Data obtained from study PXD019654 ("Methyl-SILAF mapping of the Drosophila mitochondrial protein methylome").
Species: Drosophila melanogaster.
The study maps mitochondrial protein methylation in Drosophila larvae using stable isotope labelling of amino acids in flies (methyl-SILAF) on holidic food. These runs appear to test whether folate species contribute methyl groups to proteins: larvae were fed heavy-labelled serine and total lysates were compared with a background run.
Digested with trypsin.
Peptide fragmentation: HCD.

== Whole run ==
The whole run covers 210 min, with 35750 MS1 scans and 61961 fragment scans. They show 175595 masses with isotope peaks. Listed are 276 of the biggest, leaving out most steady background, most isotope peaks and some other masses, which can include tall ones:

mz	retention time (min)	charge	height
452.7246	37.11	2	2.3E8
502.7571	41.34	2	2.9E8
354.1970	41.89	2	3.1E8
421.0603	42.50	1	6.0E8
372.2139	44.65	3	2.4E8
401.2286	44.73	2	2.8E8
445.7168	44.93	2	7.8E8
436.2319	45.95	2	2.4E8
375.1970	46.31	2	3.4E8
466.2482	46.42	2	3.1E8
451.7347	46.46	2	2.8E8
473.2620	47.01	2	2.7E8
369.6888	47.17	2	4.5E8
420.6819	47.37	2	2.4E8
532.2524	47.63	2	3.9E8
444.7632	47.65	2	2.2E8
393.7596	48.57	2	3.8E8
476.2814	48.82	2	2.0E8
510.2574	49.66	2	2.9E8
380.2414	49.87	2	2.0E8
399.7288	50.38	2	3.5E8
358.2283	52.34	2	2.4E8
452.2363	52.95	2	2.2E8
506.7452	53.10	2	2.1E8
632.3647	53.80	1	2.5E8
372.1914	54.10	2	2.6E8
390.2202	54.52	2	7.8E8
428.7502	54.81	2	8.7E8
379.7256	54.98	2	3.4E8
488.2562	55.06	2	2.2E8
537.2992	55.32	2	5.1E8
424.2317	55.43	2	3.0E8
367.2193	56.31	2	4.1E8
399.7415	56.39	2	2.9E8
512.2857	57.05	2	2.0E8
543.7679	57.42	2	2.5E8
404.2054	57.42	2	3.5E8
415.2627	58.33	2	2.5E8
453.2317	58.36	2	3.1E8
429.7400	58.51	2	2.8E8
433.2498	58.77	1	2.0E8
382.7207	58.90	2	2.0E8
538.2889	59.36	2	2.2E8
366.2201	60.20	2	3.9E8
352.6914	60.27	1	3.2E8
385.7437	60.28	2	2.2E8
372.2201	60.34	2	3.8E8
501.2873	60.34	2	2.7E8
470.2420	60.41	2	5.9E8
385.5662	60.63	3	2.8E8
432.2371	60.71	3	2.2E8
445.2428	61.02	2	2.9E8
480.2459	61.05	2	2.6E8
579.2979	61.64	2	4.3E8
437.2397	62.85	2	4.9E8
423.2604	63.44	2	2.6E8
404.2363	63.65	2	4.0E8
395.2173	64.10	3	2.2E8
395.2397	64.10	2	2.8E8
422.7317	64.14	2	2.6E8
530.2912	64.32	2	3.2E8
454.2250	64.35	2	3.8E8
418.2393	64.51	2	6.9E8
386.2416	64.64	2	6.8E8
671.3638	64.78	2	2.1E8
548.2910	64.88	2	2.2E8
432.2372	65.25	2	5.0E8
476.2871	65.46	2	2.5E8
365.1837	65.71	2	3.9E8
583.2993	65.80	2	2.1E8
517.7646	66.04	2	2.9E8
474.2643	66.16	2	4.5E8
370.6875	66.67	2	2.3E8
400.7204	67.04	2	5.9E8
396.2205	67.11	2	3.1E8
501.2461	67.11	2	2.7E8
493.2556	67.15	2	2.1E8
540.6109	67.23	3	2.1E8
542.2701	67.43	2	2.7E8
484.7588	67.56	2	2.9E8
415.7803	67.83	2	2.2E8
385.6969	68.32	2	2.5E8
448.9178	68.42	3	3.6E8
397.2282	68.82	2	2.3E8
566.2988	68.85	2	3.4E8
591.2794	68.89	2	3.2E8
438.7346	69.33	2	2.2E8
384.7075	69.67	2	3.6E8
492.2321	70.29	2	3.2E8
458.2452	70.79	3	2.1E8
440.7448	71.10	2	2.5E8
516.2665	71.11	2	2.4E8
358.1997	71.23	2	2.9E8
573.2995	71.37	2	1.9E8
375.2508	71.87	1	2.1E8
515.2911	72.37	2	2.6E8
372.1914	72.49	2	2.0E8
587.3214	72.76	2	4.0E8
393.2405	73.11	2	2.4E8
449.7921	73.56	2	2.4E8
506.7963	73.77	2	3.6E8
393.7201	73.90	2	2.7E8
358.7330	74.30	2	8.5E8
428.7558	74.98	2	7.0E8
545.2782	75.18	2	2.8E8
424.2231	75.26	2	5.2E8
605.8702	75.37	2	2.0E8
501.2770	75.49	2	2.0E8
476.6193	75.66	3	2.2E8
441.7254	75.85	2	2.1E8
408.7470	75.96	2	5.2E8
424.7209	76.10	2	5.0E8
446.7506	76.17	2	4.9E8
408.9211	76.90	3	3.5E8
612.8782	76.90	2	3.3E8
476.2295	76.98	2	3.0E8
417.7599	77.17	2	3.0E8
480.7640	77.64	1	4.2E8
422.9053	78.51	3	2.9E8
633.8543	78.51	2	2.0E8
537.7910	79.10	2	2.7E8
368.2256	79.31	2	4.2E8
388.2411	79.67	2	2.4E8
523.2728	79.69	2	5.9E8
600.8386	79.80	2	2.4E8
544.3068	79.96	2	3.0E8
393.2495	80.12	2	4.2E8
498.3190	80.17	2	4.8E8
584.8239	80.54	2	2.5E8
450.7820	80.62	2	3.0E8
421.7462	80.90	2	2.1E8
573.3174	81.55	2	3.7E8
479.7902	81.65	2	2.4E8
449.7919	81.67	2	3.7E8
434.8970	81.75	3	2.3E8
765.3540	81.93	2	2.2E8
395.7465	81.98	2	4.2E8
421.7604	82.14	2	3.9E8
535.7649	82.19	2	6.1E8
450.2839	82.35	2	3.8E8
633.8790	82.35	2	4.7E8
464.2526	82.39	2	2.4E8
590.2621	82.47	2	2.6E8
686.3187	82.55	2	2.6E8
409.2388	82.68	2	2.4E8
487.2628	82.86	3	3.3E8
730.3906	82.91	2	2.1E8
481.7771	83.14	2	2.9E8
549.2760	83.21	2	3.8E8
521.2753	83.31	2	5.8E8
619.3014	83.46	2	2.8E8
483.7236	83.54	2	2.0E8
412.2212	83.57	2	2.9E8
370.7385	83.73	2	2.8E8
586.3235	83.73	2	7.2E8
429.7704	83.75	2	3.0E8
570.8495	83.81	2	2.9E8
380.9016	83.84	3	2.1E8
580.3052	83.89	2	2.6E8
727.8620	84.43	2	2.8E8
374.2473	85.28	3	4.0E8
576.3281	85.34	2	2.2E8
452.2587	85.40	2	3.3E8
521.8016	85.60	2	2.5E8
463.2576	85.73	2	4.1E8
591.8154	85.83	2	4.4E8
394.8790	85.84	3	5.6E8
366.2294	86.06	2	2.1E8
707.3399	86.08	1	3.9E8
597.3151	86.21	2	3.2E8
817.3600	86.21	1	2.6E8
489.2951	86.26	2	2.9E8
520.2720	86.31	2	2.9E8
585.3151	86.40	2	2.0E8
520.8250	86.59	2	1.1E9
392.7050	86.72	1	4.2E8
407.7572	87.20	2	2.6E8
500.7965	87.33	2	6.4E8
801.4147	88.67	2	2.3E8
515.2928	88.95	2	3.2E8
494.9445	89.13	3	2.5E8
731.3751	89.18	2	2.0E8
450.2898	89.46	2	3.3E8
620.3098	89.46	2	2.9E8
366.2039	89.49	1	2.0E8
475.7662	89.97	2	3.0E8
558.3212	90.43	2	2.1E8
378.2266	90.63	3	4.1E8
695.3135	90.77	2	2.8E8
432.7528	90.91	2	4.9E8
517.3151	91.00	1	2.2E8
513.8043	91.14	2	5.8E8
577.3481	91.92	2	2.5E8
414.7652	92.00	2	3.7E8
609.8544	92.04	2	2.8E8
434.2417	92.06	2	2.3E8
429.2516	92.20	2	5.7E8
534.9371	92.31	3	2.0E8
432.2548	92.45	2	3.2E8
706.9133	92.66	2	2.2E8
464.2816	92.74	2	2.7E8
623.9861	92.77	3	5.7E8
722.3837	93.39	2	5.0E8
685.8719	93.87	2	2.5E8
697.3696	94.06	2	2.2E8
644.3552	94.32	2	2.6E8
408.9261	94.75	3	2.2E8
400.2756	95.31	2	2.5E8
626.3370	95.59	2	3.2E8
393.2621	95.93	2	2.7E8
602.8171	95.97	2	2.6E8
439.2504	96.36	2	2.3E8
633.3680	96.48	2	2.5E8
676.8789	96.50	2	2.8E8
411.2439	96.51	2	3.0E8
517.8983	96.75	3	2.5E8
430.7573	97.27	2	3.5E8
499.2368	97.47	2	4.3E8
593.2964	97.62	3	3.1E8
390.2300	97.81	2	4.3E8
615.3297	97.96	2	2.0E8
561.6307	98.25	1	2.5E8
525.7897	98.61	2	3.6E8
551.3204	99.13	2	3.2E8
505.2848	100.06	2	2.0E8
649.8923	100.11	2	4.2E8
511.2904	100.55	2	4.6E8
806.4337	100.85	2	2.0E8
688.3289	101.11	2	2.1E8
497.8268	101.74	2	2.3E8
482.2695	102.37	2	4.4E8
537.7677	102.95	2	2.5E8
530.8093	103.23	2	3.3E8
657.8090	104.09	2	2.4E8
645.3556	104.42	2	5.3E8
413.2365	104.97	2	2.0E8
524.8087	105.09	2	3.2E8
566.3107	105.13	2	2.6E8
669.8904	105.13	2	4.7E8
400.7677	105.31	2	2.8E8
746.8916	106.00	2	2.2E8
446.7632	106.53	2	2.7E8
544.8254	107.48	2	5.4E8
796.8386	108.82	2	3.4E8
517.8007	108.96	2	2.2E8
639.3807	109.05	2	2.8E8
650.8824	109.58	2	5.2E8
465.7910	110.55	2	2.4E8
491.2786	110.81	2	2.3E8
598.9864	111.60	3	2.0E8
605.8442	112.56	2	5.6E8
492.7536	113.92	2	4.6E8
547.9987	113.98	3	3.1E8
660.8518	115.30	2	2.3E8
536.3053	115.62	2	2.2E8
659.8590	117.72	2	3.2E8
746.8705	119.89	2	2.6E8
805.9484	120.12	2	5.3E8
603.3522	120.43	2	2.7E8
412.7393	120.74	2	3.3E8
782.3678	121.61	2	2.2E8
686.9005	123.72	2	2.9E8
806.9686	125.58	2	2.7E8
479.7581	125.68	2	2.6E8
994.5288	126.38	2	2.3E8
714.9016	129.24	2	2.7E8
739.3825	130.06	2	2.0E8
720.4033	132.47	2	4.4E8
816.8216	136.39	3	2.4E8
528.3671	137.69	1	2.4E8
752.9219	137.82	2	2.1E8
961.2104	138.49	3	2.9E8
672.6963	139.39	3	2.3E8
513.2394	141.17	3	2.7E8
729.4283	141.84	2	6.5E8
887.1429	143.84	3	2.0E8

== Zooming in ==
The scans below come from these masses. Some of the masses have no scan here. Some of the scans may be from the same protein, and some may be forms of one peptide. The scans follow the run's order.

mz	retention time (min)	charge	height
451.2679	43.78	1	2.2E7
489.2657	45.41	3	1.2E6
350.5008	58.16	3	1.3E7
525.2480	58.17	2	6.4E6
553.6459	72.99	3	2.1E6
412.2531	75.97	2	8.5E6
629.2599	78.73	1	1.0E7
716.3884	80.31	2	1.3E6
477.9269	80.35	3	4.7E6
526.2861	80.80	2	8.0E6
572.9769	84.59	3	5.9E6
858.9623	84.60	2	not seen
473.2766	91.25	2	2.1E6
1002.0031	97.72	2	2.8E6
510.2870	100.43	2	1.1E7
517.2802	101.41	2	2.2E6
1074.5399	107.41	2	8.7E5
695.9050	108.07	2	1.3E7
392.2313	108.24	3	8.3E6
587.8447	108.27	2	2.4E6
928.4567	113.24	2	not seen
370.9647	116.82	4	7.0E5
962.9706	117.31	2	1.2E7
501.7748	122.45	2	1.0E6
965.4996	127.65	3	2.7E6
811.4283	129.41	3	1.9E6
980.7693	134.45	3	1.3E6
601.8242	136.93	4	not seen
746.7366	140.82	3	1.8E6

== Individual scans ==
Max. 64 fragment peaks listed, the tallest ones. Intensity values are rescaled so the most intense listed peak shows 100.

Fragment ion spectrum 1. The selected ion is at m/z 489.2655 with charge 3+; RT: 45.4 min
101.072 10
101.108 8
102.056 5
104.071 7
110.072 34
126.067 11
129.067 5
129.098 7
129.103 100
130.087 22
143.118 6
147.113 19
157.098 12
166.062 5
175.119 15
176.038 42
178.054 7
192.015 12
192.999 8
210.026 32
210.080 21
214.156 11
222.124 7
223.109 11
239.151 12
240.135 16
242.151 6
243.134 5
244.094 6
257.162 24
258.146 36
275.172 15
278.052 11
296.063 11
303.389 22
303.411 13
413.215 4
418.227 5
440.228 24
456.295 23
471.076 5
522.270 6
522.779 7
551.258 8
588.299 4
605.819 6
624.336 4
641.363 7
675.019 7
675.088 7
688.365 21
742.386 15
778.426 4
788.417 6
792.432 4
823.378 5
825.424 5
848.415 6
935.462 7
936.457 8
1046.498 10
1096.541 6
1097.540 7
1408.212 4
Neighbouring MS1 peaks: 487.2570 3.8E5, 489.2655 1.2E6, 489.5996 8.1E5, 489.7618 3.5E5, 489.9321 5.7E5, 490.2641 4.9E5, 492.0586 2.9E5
Best candidate: KQLAAEHGLQDQK
Match confidence: 0.99
From: LD37516p (Dmel\CG11771, Q9VC06)
Assignments:
ion	m/z
y1-H2O	129.103
y2-NH3	258.146
H immonium	110.072
b2	257.162
y1-NH3	130.087
y6	688.365
y1	147.113
b2-NH3	240.135
y2	275.172
b2-H2O	239.151
Q immonium	101.072
y8-H2O	936.457
a1	101.108
b6	641.363
y10 isotope	1097.540
y10	1096.541
y7	825.424
b8 2+	418.227
E immonium	102.056
b7	778.426
y7 2+	413.215
b6-NH3	624.336

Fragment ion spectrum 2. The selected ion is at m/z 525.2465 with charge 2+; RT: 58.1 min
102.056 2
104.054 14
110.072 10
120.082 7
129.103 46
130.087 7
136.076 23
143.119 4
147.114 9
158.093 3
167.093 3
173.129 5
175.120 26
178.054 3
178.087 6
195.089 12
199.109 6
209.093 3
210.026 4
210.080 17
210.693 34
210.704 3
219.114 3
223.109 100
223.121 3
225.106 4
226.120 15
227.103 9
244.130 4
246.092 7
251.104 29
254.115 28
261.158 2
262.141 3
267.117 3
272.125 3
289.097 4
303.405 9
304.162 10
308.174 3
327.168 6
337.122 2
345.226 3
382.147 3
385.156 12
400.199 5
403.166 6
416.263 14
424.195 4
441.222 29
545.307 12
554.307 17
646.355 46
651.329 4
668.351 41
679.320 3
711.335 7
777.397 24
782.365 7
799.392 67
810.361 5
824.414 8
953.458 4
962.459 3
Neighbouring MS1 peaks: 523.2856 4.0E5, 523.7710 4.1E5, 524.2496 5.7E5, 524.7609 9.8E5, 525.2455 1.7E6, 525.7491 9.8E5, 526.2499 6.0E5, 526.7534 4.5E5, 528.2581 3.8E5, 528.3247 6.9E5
Best candidate: SYMNIHER
Match confidence: 0.99
From: LD37516p (Dmel\CG11771, Q9VC06)
Assignments:
ion	m/z
a2	223.109
y6	799.392
y5	668.351
b2	251.104
y3	441.222
y1	175.120
Y immonium	136.076
y4	554.307
M immonium	104.054
H immonium	110.072
y2	304.162
internal MN	246.092
y6-NH3	782.365
y6 2+	400.199
y3-NH3	424.195
y5-NH3	651.329
b3	382.147
y7	962.459
y1-NH3	158.093
E immonium	102.056

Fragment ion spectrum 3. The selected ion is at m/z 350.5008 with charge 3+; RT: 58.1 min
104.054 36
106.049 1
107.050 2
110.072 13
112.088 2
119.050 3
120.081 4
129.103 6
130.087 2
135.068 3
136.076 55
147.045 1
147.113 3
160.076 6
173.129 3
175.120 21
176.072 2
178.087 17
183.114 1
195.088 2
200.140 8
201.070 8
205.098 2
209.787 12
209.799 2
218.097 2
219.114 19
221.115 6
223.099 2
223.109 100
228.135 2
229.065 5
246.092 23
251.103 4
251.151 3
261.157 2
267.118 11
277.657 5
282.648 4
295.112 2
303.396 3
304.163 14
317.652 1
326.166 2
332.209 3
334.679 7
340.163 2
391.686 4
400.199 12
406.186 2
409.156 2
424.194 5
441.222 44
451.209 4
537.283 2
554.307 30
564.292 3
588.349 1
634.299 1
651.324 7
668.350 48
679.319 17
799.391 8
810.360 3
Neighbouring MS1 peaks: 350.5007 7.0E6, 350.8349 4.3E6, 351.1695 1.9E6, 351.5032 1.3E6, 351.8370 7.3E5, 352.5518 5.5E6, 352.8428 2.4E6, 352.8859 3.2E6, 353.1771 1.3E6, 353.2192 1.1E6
The same neutral mass as scan 2, in a different charge state and at about the same time. Shared peaks include that scan's b2, y1, y2, y3, y4, y5, y6 and y6 2+.
Best candidate: SYMNIHER
Match confidence: 0.99
From: LD37516p (Dmel\CG11771, Q9VC06)
Assignments:
ion	m/z
a2	223.109
Y immonium	136.076
y5	668.350
y3	441.222
M immonium	104.054
y4	554.307
internal MN	246.092
y1	175.120
y2	304.163
H immonium	110.072
y6 2+	400.199
internal YM-CO	267.118
internal NI-CO	200.140
y6	799.391
y5-NH3	651.324
y5 2+	334.679
y3 2+	221.115
y4 2+	277.657
y3-NH3	424.194
y6-NH3 2+	391.686
b2	251.103
internal IH	251.151
internal YM	295.112
internal YMN	409.156
internal MN-CO	218.097
R-NH3 immonium	112.088
y4-NH3	537.283
internal NI	228.135
y5-NH3 2+	326.166

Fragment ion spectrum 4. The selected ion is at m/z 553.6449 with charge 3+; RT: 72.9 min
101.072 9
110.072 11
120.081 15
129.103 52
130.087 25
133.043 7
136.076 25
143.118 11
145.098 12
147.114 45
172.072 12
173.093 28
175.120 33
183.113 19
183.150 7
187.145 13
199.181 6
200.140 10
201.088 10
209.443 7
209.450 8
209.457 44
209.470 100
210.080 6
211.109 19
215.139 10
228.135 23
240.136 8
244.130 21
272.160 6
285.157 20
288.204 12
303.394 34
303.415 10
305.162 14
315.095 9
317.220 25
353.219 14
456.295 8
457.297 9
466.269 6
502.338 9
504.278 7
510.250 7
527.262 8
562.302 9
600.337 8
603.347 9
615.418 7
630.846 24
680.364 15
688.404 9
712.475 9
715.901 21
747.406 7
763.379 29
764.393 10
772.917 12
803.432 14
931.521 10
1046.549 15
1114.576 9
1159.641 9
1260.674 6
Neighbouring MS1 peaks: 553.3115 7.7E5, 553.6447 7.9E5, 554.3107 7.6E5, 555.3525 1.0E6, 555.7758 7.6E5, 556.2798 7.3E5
Best candidate: LNGLTLDKDKQDGLK with an M+1 precursor
Match confidence: 0.99
From: LD37516p (Dmel\CG11771, Q9VC06)
Assignments:
ion	m/z
y1-H2O	129.103
y1	147.114
y1-NH3	130.087
y3	317.220
y11 2+	630.846
b2	228.135
y13 2+	715.901
b3	285.157
b2-NH3	211.109
y9	1046.549
y7	803.432
y14 2+	772.917
a2	200.140
y14-NH3 2+	764.393
y8	931.521
y6	688.404
Q immonium	101.072
y10	1159.641
b14-H2O 2+	747.406
internal GLT	272.160
y11	1260.674
y8 2+	466.269

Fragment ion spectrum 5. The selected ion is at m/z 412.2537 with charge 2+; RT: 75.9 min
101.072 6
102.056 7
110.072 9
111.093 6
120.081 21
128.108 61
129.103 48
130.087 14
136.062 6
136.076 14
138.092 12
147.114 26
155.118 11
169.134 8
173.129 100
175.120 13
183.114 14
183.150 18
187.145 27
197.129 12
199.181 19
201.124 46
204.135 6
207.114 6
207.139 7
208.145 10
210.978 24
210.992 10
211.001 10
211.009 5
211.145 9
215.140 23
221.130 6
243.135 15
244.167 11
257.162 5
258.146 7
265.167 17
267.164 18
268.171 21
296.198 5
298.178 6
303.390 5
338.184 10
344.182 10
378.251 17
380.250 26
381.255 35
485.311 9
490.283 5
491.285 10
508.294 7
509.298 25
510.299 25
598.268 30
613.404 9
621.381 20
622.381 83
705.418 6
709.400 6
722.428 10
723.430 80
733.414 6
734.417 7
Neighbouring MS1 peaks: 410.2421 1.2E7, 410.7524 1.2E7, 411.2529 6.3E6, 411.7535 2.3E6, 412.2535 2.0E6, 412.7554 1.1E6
Best candidate: no confident match

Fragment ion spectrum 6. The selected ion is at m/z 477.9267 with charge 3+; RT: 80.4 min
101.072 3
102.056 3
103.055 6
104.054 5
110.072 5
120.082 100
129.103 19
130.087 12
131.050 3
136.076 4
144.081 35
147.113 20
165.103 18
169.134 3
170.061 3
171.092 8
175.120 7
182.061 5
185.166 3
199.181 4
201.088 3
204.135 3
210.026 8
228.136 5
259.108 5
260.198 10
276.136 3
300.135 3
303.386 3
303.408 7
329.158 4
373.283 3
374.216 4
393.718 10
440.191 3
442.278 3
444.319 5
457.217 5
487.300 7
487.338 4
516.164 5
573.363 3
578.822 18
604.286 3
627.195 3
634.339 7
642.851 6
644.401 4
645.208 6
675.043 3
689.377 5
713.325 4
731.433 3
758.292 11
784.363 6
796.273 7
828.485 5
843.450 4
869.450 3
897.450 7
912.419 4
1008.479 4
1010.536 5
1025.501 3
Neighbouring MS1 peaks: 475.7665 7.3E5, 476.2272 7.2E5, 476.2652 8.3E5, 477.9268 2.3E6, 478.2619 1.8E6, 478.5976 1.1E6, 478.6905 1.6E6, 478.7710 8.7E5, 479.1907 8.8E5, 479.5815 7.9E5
Best candidate: FQGRDPSAEALLK
Match confidence: 0.99
From: LD37516p (Dmel\CG11771, Q9VC06)
Assignments:
ion	m/z
F immonium	120.082
y1	147.113
y1-H2O	129.103
y11 2+	578.822
y1-NH3	130.087
y2	260.198
y12-NH3 2+	634.339
y12 2+	642.851
y8	828.485
b2-NH3	259.108
internal QGRD	457.217
y4	444.319
y6	644.401
internal GRD	329.158
y7	731.433
b5	604.286
b2	276.136
E immonium	102.056
Q immonium	101.072
internal AE	201.088
y5	573.363
y3	373.283

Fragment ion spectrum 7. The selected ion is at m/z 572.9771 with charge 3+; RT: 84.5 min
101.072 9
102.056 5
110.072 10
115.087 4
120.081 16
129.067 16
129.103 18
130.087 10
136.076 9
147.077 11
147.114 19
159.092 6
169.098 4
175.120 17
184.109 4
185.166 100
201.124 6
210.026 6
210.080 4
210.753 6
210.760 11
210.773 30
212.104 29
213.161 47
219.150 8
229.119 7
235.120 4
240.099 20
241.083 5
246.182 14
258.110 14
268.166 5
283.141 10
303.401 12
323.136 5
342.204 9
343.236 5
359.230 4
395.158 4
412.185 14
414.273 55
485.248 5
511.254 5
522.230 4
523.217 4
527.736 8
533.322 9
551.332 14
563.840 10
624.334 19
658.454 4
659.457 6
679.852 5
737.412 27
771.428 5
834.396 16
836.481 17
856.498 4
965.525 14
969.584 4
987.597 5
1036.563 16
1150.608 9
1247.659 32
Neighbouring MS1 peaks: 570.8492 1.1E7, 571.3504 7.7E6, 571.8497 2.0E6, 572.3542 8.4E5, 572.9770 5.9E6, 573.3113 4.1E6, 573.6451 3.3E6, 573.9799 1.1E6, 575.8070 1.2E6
Best candidate: IVEQPNAEVWHPAVK
Match confidence: 0.99
From: LD37516p (Dmel\CG11771, Q9VC06)
Assignments:
ion	m/z
a2	185.166
y4	414.273
b2	213.161
y11	1247.659
internal PN	212.104
y6	737.412
internal EQ-H2O	240.099
y1	147.114
y11 2+	624.334
y1-H2O	129.103
y7	836.481
y9	1036.563
internal EQ	258.110
y8	965.525
y2	246.182
y5	551.332
internal PNAE	412.185
H immonium	110.072
internal PNA	283.141
y1-NH3	130.087
y10	1150.608
b3	342.204
Q immonium	101.072
internal VE	229.119
internal VE-CO	201.124
W immonium	159.092
y12-NH3 2+	679.852
internal PAV	268.166
internal PNAEV	511.254
E immonium	102.056
internal PN-CO	184.109
internal HP	235.120
internal PA	169.098

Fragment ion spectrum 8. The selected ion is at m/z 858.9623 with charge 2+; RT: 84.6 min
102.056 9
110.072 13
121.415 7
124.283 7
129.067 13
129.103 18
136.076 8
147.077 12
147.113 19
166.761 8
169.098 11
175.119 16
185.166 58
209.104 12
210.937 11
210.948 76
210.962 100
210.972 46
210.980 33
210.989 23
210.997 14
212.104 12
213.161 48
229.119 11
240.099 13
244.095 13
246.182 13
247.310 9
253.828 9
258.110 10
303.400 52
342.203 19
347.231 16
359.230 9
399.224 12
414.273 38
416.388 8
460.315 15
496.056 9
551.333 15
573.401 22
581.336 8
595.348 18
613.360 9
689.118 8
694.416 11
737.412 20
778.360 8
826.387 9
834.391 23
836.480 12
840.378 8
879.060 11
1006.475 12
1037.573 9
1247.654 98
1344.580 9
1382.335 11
The same neutral mass as scan 7, at another charge and at about the same time. Shared peaks include scan 7's b3, y1, y2, y4, y5, y6, y7 and y11.
Best candidate: IVEQPNAEVWHPAVK
Match confidence: 0.99
From: LD37516p (Dmel\CG11771, Q9VC06)
Assignments:
ion	m/z
y11	1247.654
a2	185.166
b2	213.161
y4	414.273
y6	737.412
b3	342.203
y1	147.113
y1-H2O	129.103
y5	551.333
y2	246.182
H immonium	110.072
y7	836.480
E immonium	102.056

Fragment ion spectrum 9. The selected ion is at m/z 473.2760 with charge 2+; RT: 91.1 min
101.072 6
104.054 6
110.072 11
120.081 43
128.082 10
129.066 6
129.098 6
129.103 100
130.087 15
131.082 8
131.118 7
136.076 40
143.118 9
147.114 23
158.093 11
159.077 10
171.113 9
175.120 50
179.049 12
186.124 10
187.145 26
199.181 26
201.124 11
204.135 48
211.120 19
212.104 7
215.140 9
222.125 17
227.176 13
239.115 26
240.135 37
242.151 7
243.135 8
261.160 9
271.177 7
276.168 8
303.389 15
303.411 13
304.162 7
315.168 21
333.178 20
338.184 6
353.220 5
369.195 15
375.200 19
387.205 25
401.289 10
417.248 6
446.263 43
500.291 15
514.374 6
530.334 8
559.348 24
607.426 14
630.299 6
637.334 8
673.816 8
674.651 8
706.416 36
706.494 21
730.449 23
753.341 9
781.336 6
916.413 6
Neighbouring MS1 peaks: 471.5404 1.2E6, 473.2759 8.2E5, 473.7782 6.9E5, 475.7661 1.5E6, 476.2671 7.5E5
Best candidate: [Gln->pyro-Glu]-QKFLLEGK
Match confidence: 0.99
From: LD37516p (Dmel\CG11771, Q9VC06)
Assignments:
ion	m/z
y1-H2O	129.103
y2	204.135
F immonium	120.081
y4	446.263
b2	240.135
y6	706.416
b3	387.205
y5	559.348
y1	147.114
y3-H2O	315.168
y3	333.178
b2-H2O	222.125
b3-H2O	369.195
y1-NH3	130.087
b4	500.291
y2-H2O	186.124
Q immonium	101.072

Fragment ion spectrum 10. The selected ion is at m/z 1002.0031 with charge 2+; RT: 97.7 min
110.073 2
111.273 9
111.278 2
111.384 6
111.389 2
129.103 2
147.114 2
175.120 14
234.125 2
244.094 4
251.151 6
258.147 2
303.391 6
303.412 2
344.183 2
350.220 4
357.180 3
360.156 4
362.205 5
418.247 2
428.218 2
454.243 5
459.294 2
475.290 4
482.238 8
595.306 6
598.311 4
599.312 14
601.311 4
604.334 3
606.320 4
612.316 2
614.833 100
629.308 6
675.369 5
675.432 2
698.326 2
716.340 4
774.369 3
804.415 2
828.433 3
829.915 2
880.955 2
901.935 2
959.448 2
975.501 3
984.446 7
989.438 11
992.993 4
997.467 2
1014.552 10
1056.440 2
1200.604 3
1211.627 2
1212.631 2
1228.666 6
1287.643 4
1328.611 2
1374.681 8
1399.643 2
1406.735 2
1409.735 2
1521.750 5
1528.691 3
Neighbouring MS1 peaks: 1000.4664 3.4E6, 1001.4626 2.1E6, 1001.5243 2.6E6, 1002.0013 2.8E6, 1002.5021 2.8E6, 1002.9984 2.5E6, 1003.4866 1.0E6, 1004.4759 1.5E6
Best candidate: SLSGHFSSGEPLEAELSQK
Match confidence: 0.90
From: LD37516p (Dmel\CG11771, Q9VC06)
Assignments:
ion	m/z
b10	989.438
y9	1014.552
b5	482.238
y13	1374.681
b6	629.308
y6	675.369
y3	362.205
a5	454.243
y14	1521.750
y4	475.290
a6	601.311
b7	716.340
prec-H2O 2+	992.993
y12	1287.643
y5	604.334
b15	1528.691
y11	1200.604
b7-H2O	698.326
y2-NH3	258.147
b13	1328.611
y1	147.114
H immonium	110.073
y15 2+	829.915
b14	1399.643
y17 2+	901.935
y7	804.415
y1-H2O	129.103

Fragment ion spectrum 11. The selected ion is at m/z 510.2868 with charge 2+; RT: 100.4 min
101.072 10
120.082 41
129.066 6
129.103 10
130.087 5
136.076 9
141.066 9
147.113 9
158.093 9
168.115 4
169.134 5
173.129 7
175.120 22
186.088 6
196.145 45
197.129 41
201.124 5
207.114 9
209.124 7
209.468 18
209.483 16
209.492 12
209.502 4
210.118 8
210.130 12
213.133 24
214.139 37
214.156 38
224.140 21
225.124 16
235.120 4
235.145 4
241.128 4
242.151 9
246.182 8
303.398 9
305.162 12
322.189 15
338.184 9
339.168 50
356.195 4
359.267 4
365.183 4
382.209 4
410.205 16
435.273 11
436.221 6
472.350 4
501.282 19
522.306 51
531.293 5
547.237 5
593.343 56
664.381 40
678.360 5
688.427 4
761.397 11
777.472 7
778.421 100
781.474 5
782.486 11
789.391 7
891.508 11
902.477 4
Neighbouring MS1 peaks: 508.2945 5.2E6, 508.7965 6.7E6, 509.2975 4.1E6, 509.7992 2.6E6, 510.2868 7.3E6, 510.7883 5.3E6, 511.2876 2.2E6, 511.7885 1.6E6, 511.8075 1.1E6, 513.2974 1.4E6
Best candidate: QLNAASIFR
Match confidence: 0.99
From: LD37516p (Dmel\CG11771, Q9VC06)
Assignments:
ion	m/z
y7	778.421
y5	593.343
y4	522.306
b3-NH3	339.168
F immonium	120.082
y6	664.381
a2	214.156
y1	175.120
b2-H2O	224.140
prec-H2O 2+	501.282
b2-NH3	225.124
b4-NH3	410.205
y2	322.189
y2-NH3	305.162
y7-NH3	761.397
y3	435.273
y8	891.508
a1	101.072
y1-NH3	158.093
b3-H2O	338.184
b2	242.151
internal SI-CO	173.129
internal NA	186.088
internal SI	201.124
b3	356.195

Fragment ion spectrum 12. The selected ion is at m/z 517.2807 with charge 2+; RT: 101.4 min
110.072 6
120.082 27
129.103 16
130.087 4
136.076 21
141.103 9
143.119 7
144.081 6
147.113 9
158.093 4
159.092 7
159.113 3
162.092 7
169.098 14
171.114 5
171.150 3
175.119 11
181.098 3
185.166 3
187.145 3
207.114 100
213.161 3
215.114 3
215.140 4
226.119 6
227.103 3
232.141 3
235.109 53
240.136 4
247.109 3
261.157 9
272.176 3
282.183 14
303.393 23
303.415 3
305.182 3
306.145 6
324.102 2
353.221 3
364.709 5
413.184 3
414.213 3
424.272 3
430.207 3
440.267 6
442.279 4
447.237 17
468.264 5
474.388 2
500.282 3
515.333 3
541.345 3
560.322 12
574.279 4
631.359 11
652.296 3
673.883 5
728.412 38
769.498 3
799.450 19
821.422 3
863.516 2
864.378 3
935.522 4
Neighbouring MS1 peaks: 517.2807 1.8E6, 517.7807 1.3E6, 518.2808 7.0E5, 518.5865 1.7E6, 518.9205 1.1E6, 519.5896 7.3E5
Best candidate: SFAPALWNK
Match confidence: 0.99
From: Entomoglyceroporin 4, isoform F (Eglp4, A0A0B4KFZ1)
Assignments:
ion	m/z
a2	207.114
b2	235.109
y6	728.412
F immonium	120.082
y7	799.450
y3	447.237
y1-H2O	129.103
internal AP	169.098
internal PAL	282.183
y4	560.322
y5	631.359
y2	261.157
y1	147.113
internal AP-CO	141.103
W immonium	159.092
b3	306.145
internal PALW	468.264
y6 2+	364.709
internal APA	240.136
y1-NH3	130.087
y3-NH3	430.207
internal LWN	414.213
internal APAL	353.221

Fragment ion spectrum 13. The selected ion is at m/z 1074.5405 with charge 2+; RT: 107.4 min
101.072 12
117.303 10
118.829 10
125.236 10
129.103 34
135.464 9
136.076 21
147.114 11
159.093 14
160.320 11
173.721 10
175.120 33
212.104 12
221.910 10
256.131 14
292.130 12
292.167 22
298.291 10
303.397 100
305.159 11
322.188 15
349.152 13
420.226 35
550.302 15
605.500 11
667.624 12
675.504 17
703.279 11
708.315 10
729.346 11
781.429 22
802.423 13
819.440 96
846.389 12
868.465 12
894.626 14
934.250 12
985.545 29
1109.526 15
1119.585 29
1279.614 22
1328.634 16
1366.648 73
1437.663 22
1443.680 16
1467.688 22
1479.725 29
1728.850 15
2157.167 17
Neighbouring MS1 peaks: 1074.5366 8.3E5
Best candidate: YKQTFLSC[Carbamidomethyl]GGSVPTAEVFR with an M+1 precursor
Match confidence: 0.99
From: LD37516p (Dmel\CG11771, Q9VC06)
Assignments:
ion	m/z
y7	819.440
y13	1366.648
b3	420.226
y1	175.120
y11	1119.585
y14	1479.725
y12	1279.614
b2	292.167
b6	781.429
Y immonium	136.076
b12	1328.634
y2	322.188
y4	550.302
Q immonium	101.072
b7	868.465
y2-NH3	305.159

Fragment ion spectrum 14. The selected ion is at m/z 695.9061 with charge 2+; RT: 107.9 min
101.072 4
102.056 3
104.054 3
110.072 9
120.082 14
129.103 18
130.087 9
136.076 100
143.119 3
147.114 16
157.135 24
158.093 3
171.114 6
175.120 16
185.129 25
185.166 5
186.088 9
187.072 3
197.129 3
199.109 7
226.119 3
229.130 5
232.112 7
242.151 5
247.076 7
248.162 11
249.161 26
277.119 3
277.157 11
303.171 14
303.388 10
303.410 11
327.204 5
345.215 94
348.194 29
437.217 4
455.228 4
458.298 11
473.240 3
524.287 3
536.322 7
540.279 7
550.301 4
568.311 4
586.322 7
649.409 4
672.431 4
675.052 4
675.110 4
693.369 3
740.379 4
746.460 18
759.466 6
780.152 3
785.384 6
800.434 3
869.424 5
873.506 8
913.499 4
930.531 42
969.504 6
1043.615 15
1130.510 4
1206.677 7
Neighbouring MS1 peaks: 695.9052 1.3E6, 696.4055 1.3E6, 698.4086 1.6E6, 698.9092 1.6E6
Best candidate: ALYLGNSTLIPTK
Match confidence: 0.99
From: LD37516p (Dmel\CG11771, Q9VC06)
Assignments:
ion	m/z
Y immonium	136.076
y3	345.215
y9	930.531
b3	348.194
internal LY-CO	249.161
b2	185.129
a2	157.135
y1-H2O	129.103
y1	147.114
y10	1043.615
y2	248.162
internal LY	277.157
y4	458.298
y1-NH3	130.087
y8	873.506
internal PT	199.109
y11	1206.677
y7	759.466
internal LG	171.114
y3-H2O	327.204
y9-NH3	913.499
y6	672.431
internal LG-CO	143.119

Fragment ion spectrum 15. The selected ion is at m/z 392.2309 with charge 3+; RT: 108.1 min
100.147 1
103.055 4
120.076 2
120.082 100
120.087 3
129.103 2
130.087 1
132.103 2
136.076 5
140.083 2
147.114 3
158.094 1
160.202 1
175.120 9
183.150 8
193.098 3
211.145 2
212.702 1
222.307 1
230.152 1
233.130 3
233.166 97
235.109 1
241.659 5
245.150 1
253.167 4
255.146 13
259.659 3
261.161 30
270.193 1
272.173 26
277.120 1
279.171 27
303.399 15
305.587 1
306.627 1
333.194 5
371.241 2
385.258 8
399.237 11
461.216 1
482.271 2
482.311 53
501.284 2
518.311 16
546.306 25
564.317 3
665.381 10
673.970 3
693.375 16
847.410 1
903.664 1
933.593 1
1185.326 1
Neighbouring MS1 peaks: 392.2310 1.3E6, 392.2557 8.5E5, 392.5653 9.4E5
Best candidate: LREFFPLPR
Match confidence: 0.99
From: LD37516p (Dmel\CG11771, Q9VC06)
Assignments:
ion	m/z
F immonium	120.082
y4	482.311
y2	272.173
b4	546.306
a4	518.311
b5	693.375
y2-NH3	255.146
b3	399.237
a5	665.381
y1	175.120
y3	385.258
internal PL-CO	183.150
y4 2+	241.659
b2-NH3	253.167
a3	371.241
internal PL	211.145
y1-NH3	158.094
internal EF	277.120
b2	270.193

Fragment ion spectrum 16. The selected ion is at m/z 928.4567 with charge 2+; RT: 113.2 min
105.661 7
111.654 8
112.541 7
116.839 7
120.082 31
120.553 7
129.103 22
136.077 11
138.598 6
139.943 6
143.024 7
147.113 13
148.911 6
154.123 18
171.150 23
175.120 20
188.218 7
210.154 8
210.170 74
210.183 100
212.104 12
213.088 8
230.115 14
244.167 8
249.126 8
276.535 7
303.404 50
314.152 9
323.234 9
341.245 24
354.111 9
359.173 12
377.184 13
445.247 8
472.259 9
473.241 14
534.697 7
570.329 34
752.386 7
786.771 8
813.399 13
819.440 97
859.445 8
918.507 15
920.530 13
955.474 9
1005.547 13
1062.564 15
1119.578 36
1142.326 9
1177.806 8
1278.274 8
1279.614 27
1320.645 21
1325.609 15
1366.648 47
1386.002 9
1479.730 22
Best candidate: QTFLSC[Carbamidomethyl]GGSVPTAEVFR
Match confidence: 0.99
From: LD37516p (Dmel\CG11771, Q9VC06)
Assignments:
ion	m/z
y7	819.440
y13	1366.648
y11	1119.578
F immonium	120.082
y12	1279.614
y14	1479.730
y1	175.120
y10	1062.564
y8	918.507
b2	230.115
b4-NH3	473.241
y9	1005.547
b3	377.184
b3-H2O	359.173
b2-H2O	212.104
b4-H2O	472.259
b2-NH3	213.088

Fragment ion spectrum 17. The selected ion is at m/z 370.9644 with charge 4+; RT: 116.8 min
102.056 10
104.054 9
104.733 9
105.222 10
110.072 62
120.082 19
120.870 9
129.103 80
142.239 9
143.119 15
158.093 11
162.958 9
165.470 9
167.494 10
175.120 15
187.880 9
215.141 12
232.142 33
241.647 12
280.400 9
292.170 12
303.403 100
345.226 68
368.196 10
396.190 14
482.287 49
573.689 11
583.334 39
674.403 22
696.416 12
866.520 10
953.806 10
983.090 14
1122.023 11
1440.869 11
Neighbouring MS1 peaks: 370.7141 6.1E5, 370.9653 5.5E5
Best candidate: QDGLKELLTHLGR with an M+1 precursor
Match confidence: 0.99
From: LD37516p (Dmel\CG11771, Q9VC06)
Assignments:
ion	m/z
y3	345.226
H immonium	110.072
y4	482.287
y5	583.334
y2	232.142
y1	175.120
b4-H2O	396.190
y5 2+	292.170
y6	696.416
internal LT	215.141
y4 2+	241.647
y1-NH3	158.093
E immonium	102.056

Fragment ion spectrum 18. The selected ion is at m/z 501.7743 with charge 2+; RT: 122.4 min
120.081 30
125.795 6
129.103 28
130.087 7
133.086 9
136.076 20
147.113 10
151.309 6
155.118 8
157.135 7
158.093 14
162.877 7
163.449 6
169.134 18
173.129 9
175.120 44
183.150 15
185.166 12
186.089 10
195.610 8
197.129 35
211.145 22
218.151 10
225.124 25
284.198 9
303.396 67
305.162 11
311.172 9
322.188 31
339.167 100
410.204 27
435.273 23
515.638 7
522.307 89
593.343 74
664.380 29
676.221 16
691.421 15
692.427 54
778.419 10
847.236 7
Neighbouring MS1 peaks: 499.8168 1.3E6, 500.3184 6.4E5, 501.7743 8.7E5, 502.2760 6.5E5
Relative to scan 11, this peptide measures about 17.03 Da lighter. Recurring here: that scan's y1, y2, y3, y4, y5, y6 and y7. Shifted by that mass: scan 11's b2 to 225.124, b3 to 339.167.
Best candidate: [Gln->pyro-Glu]-QLNAASIFR
Match confidence: 0.99
From: LD37516p (Dmel\CG11771, Q9VC06)
Assignments:
ion	m/z
b3	339.167
y4	522.307
y5	593.343
y1	175.120
a2	197.129
y2	322.188
F immonium	120.081
y6	664.380
b4	410.204
b2	225.124
y3	435.273
y1-NH3	158.093
y2-NH3	305.162
y7	778.419
internal NA	186.089
a3	311.172

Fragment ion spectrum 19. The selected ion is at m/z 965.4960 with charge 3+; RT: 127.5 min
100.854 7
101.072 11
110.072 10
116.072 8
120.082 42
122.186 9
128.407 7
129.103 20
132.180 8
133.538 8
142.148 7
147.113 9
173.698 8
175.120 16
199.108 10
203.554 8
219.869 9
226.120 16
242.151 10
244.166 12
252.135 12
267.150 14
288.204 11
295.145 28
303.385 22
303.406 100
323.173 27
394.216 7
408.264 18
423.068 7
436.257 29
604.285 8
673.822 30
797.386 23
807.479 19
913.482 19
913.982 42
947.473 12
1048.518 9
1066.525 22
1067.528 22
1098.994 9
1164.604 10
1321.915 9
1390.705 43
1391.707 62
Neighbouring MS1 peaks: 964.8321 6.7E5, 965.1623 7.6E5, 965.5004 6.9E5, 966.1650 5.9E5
Best candidate: AFDKYTAPATPPQLPEDNQTFASLLR with an M+3 precursor
Match confidence: 0.85
Alternative assignments: AFDKYTAPATPPQ[Deamidated]LPEDNQTFASLLR with an M+2 precursor - 0.05
The extra dalton could be deamidation or an isotope peak.
From: RH13070p (mRpS28, Q8SX15)
Assignments, assuming the first:
ion	m/z
y12 isotope	1391.707
y12	1390.705
F immonium	120.082
y16 2+ isotope	913.982
internal PPQL	436.257
internal PPQ	323.173
b7	797.386
b10 isotope	1067.528
b10	1066.525
y16 2+	913.482
y7	807.479
y1	175.120
b9-H2O	947.473
y2	288.204
Q immonium	101.072
y10	1164.604
b10-H2O	1048.518

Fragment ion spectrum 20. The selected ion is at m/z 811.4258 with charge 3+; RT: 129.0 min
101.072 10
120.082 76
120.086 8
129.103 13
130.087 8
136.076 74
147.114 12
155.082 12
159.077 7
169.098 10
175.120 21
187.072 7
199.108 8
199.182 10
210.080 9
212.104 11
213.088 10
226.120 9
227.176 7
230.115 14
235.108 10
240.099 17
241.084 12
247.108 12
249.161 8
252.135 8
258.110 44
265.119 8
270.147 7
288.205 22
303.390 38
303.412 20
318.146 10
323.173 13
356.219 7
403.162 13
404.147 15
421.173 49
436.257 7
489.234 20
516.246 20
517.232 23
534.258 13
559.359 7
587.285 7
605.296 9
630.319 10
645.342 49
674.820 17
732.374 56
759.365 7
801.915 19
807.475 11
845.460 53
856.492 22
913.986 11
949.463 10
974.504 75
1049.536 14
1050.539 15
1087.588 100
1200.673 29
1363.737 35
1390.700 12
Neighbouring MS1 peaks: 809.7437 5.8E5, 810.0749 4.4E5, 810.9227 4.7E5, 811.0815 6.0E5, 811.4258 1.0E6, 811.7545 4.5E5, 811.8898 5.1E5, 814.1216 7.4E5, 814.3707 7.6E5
Best candidate: YTAPATPPQLPEDNQTFASLLR with an M+2 precursor
Match confidence: 0.85
From: RH13070p (mRpS28, Q8SX15)
Assignments:
ion	m/z
F immonium	120.082
Y immonium	136.076
y2	288.205
y1	175.120
internal PPQ	323.173
y12	1390.700
b2-H2O	247.108
y7	807.475
Q immonium	101.072
b3-H2O	318.146
b6	605.296
internal TAP-H2O	252.135
b2	265.119
internal PPQL	436.257
y5	559.359
b6-H2O	587.285
internal TAP	270.147

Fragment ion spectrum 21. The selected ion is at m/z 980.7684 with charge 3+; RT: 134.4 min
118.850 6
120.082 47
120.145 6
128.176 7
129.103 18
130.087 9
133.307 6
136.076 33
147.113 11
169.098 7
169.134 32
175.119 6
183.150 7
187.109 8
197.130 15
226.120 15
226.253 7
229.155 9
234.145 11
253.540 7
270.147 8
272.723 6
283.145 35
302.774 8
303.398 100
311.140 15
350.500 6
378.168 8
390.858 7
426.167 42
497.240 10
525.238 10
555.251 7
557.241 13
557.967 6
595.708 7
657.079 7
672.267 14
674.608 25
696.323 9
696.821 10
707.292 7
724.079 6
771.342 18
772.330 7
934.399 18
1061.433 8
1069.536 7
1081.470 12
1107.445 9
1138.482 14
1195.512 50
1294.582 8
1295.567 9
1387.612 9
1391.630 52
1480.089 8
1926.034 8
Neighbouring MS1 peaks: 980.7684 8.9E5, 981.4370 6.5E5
Best candidate: FYDVFDADSVNSSTPVGGFYVDC[Carbamidomethyl]YSK with an M+1 precursor
Match confidence: 0.95
From: LD37516p (Dmel\CG11771, Q9VC06)
Assignments:
ion	m/z
y12	1391.630
y10	1195.512
F immonium	120.082
b3	426.167
a2	283.145
Y immonium	136.076
internal PV-CO	169.134
y7	934.399
y1-H2O	129.103
y6	771.342
b2	311.140
internal PV	197.130
y5	672.267
y9	1138.482
y4	557.241
y8	1081.470
y1	147.113
y2	234.145
b4	525.238
a4	497.240
y12 2+ isotope	696.821
y25-H2O 2+	1387.612
y1-NH3	130.087
y12 2+	696.323
y11	1294.582
internal YDV	378.168
internal SV	187.109
internal SV-H2O	169.098

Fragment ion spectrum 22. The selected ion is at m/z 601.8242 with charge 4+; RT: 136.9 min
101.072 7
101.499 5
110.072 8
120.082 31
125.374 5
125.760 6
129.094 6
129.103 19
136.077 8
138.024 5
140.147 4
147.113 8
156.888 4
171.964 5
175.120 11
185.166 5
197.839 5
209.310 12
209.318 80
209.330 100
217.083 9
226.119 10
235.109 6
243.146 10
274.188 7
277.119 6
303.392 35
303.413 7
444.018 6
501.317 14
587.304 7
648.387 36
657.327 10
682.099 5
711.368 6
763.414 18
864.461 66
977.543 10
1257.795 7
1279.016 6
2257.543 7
Best candidate: NKVNMAVHSFGQIITDFNLVR with an M+1 precursor
Match confidence: 0.98
From: LD37516p (Dmel\CG11771, Q9VC06)
Assignments:
ion	m/z
y7	864.461
y5	648.387
F immonium	120.082
y6	763.414
y4	501.317
y1	175.120
b12 2+	657.327
b2	243.146
b2-NH3	226.119
y8	977.543
H immonium	110.072
y2	274.188
Q immonium	101.072
b5	587.304

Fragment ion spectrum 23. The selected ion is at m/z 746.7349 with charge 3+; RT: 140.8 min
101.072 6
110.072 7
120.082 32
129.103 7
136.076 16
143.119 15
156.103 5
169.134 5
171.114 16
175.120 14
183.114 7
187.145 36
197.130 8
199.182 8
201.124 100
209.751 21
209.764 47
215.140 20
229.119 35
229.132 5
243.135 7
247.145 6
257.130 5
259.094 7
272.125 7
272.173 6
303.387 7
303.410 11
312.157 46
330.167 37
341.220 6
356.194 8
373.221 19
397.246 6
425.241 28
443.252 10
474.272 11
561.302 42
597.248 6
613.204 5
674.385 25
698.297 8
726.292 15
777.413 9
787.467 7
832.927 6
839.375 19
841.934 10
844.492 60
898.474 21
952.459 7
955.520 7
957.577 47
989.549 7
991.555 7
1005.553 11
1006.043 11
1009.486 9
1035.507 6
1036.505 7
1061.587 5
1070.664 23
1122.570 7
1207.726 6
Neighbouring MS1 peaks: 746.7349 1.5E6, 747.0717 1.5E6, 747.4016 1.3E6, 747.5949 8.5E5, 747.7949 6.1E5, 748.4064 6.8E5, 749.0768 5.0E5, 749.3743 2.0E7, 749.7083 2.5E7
Best candidate: DITILEADC[Carbamidomethyl]HLLGLLSTPTR
Match confidence: 0.99
From: RH13070p (mRpS28, Q8SX15)
Assignments:
ion	m/z
a2	201.124
y8	844.492
y9	957.577
b3-H2O	312.157
y5	561.302
b3	330.167
internal IT-CO	187.145
b2	229.119
b4-H2O	425.241
y6	674.385
y10	1070.664
y16 2+	898.474
internal IT	215.140
y3	373.221
internal LG	171.114
internal LG-CO	143.119
y1	175.120
y4	474.272
b4	443.252
y15 2+	841.934
y14 2+	777.413
y3-NH3	356.194
internal IT-H2O	197.130
internal LE	243.135
H immonium	110.072
y7	787.467
y11	1207.726
y15-H2O 2+	832.927

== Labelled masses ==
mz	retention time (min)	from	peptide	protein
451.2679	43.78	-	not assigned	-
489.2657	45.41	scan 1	KQLAAEHGLQDQK	LD37516p (Q9VC06)
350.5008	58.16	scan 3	SYMNIHER	LD37516p (Q9VC06)
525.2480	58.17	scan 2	SYMNIHER	LD37516p (Q9VC06)
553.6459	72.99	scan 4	LNGLTLDKDKQDGLK with an M+1 precursor	LD37516p (Q9VC06)
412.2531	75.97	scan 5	not assigned	-
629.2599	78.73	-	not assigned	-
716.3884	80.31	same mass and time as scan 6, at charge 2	FQGRDPSAEALLK	LD37516p (Q9VC06)
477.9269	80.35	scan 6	FQGRDPSAEALLK	LD37516p (Q9VC06)
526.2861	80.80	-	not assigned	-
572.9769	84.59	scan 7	IVEQPNAEVWHPAVK	LD37516p (Q9VC06)
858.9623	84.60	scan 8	IVEQPNAEVWHPAVK	LD37516p (Q9VC06)
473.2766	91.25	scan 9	[Gln->pyro-Glu]-QKFLLEGK	LD37516p (Q9VC06)
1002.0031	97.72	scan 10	SLSGHFSSGEPLEAELSQK	LD37516p (Q9VC06)
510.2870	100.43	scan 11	QLNAASIFR	LD37516p (Q9VC06)
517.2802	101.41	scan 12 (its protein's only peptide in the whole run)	SFAPALWNK	Eglp4 (rests on one peptide)
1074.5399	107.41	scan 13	YKQTFLSC[Carbamidomethyl]GGSVPTAEVFR with an M+1 precursor	LD37516p (Q9VC06)
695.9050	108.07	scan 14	ALYLGNSTLIPTK	LD37516p (Q9VC06)
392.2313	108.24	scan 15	LREFFPLPR	LD37516p (Q9VC06)
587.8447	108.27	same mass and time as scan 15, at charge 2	LREFFPLPR	LD37516p (Q9VC06)
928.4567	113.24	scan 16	QTFLSC[Carbamidomethyl]GGSVPTAEVFR	LD37516p (Q9VC06)
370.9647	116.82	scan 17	QDGLKELLTHLGR with an M+1 precursor	LD37516p (Q9VC06)
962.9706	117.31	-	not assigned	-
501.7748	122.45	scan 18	[Gln->pyro-Glu]-QLNAASIFR	LD37516p (Q9VC06)
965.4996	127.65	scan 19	AFDKYTAPATPPQLPEDNQTFASLLR with an M+3 precursor	mRpS28
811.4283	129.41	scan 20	YTAPATPPQLPEDNQTFASLLR with an M+2 precursor	mRpS28
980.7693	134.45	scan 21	FYDVFDADSVNSSTPVGGFYVDC[Carbamidomethyl]YSK with an M+1 precursor	LD37516p (Q9VC06)
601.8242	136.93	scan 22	NKVNMAVHSFGQIITDFNLVR with an M+1 precursor	LD37516p (Q9VC06)
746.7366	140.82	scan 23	DITILEADC[Carbamidomethyl]HLLGLLSTPTR	mRpS28

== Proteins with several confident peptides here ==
- Scans 1, 2, 3, 4, 6, 7, 8, 9, 10, 11, 13, 14, 15, 16, 17, 18, 21 and 22: 15 peptides of LD37516p (Dmel\CG11771, Q9VC06). These scans cover residues 93-101, 119-139, 173-203, 210-230, 380-401, 418-458, 562-580, 684-702 and 704-716 of its 730 residues.
- Scans 19, 20 and 23: 3 peptides of RH13070p (mRpS28, Q8SX15). These scans cover residues 62-87 and 161-180 of its 194 residues.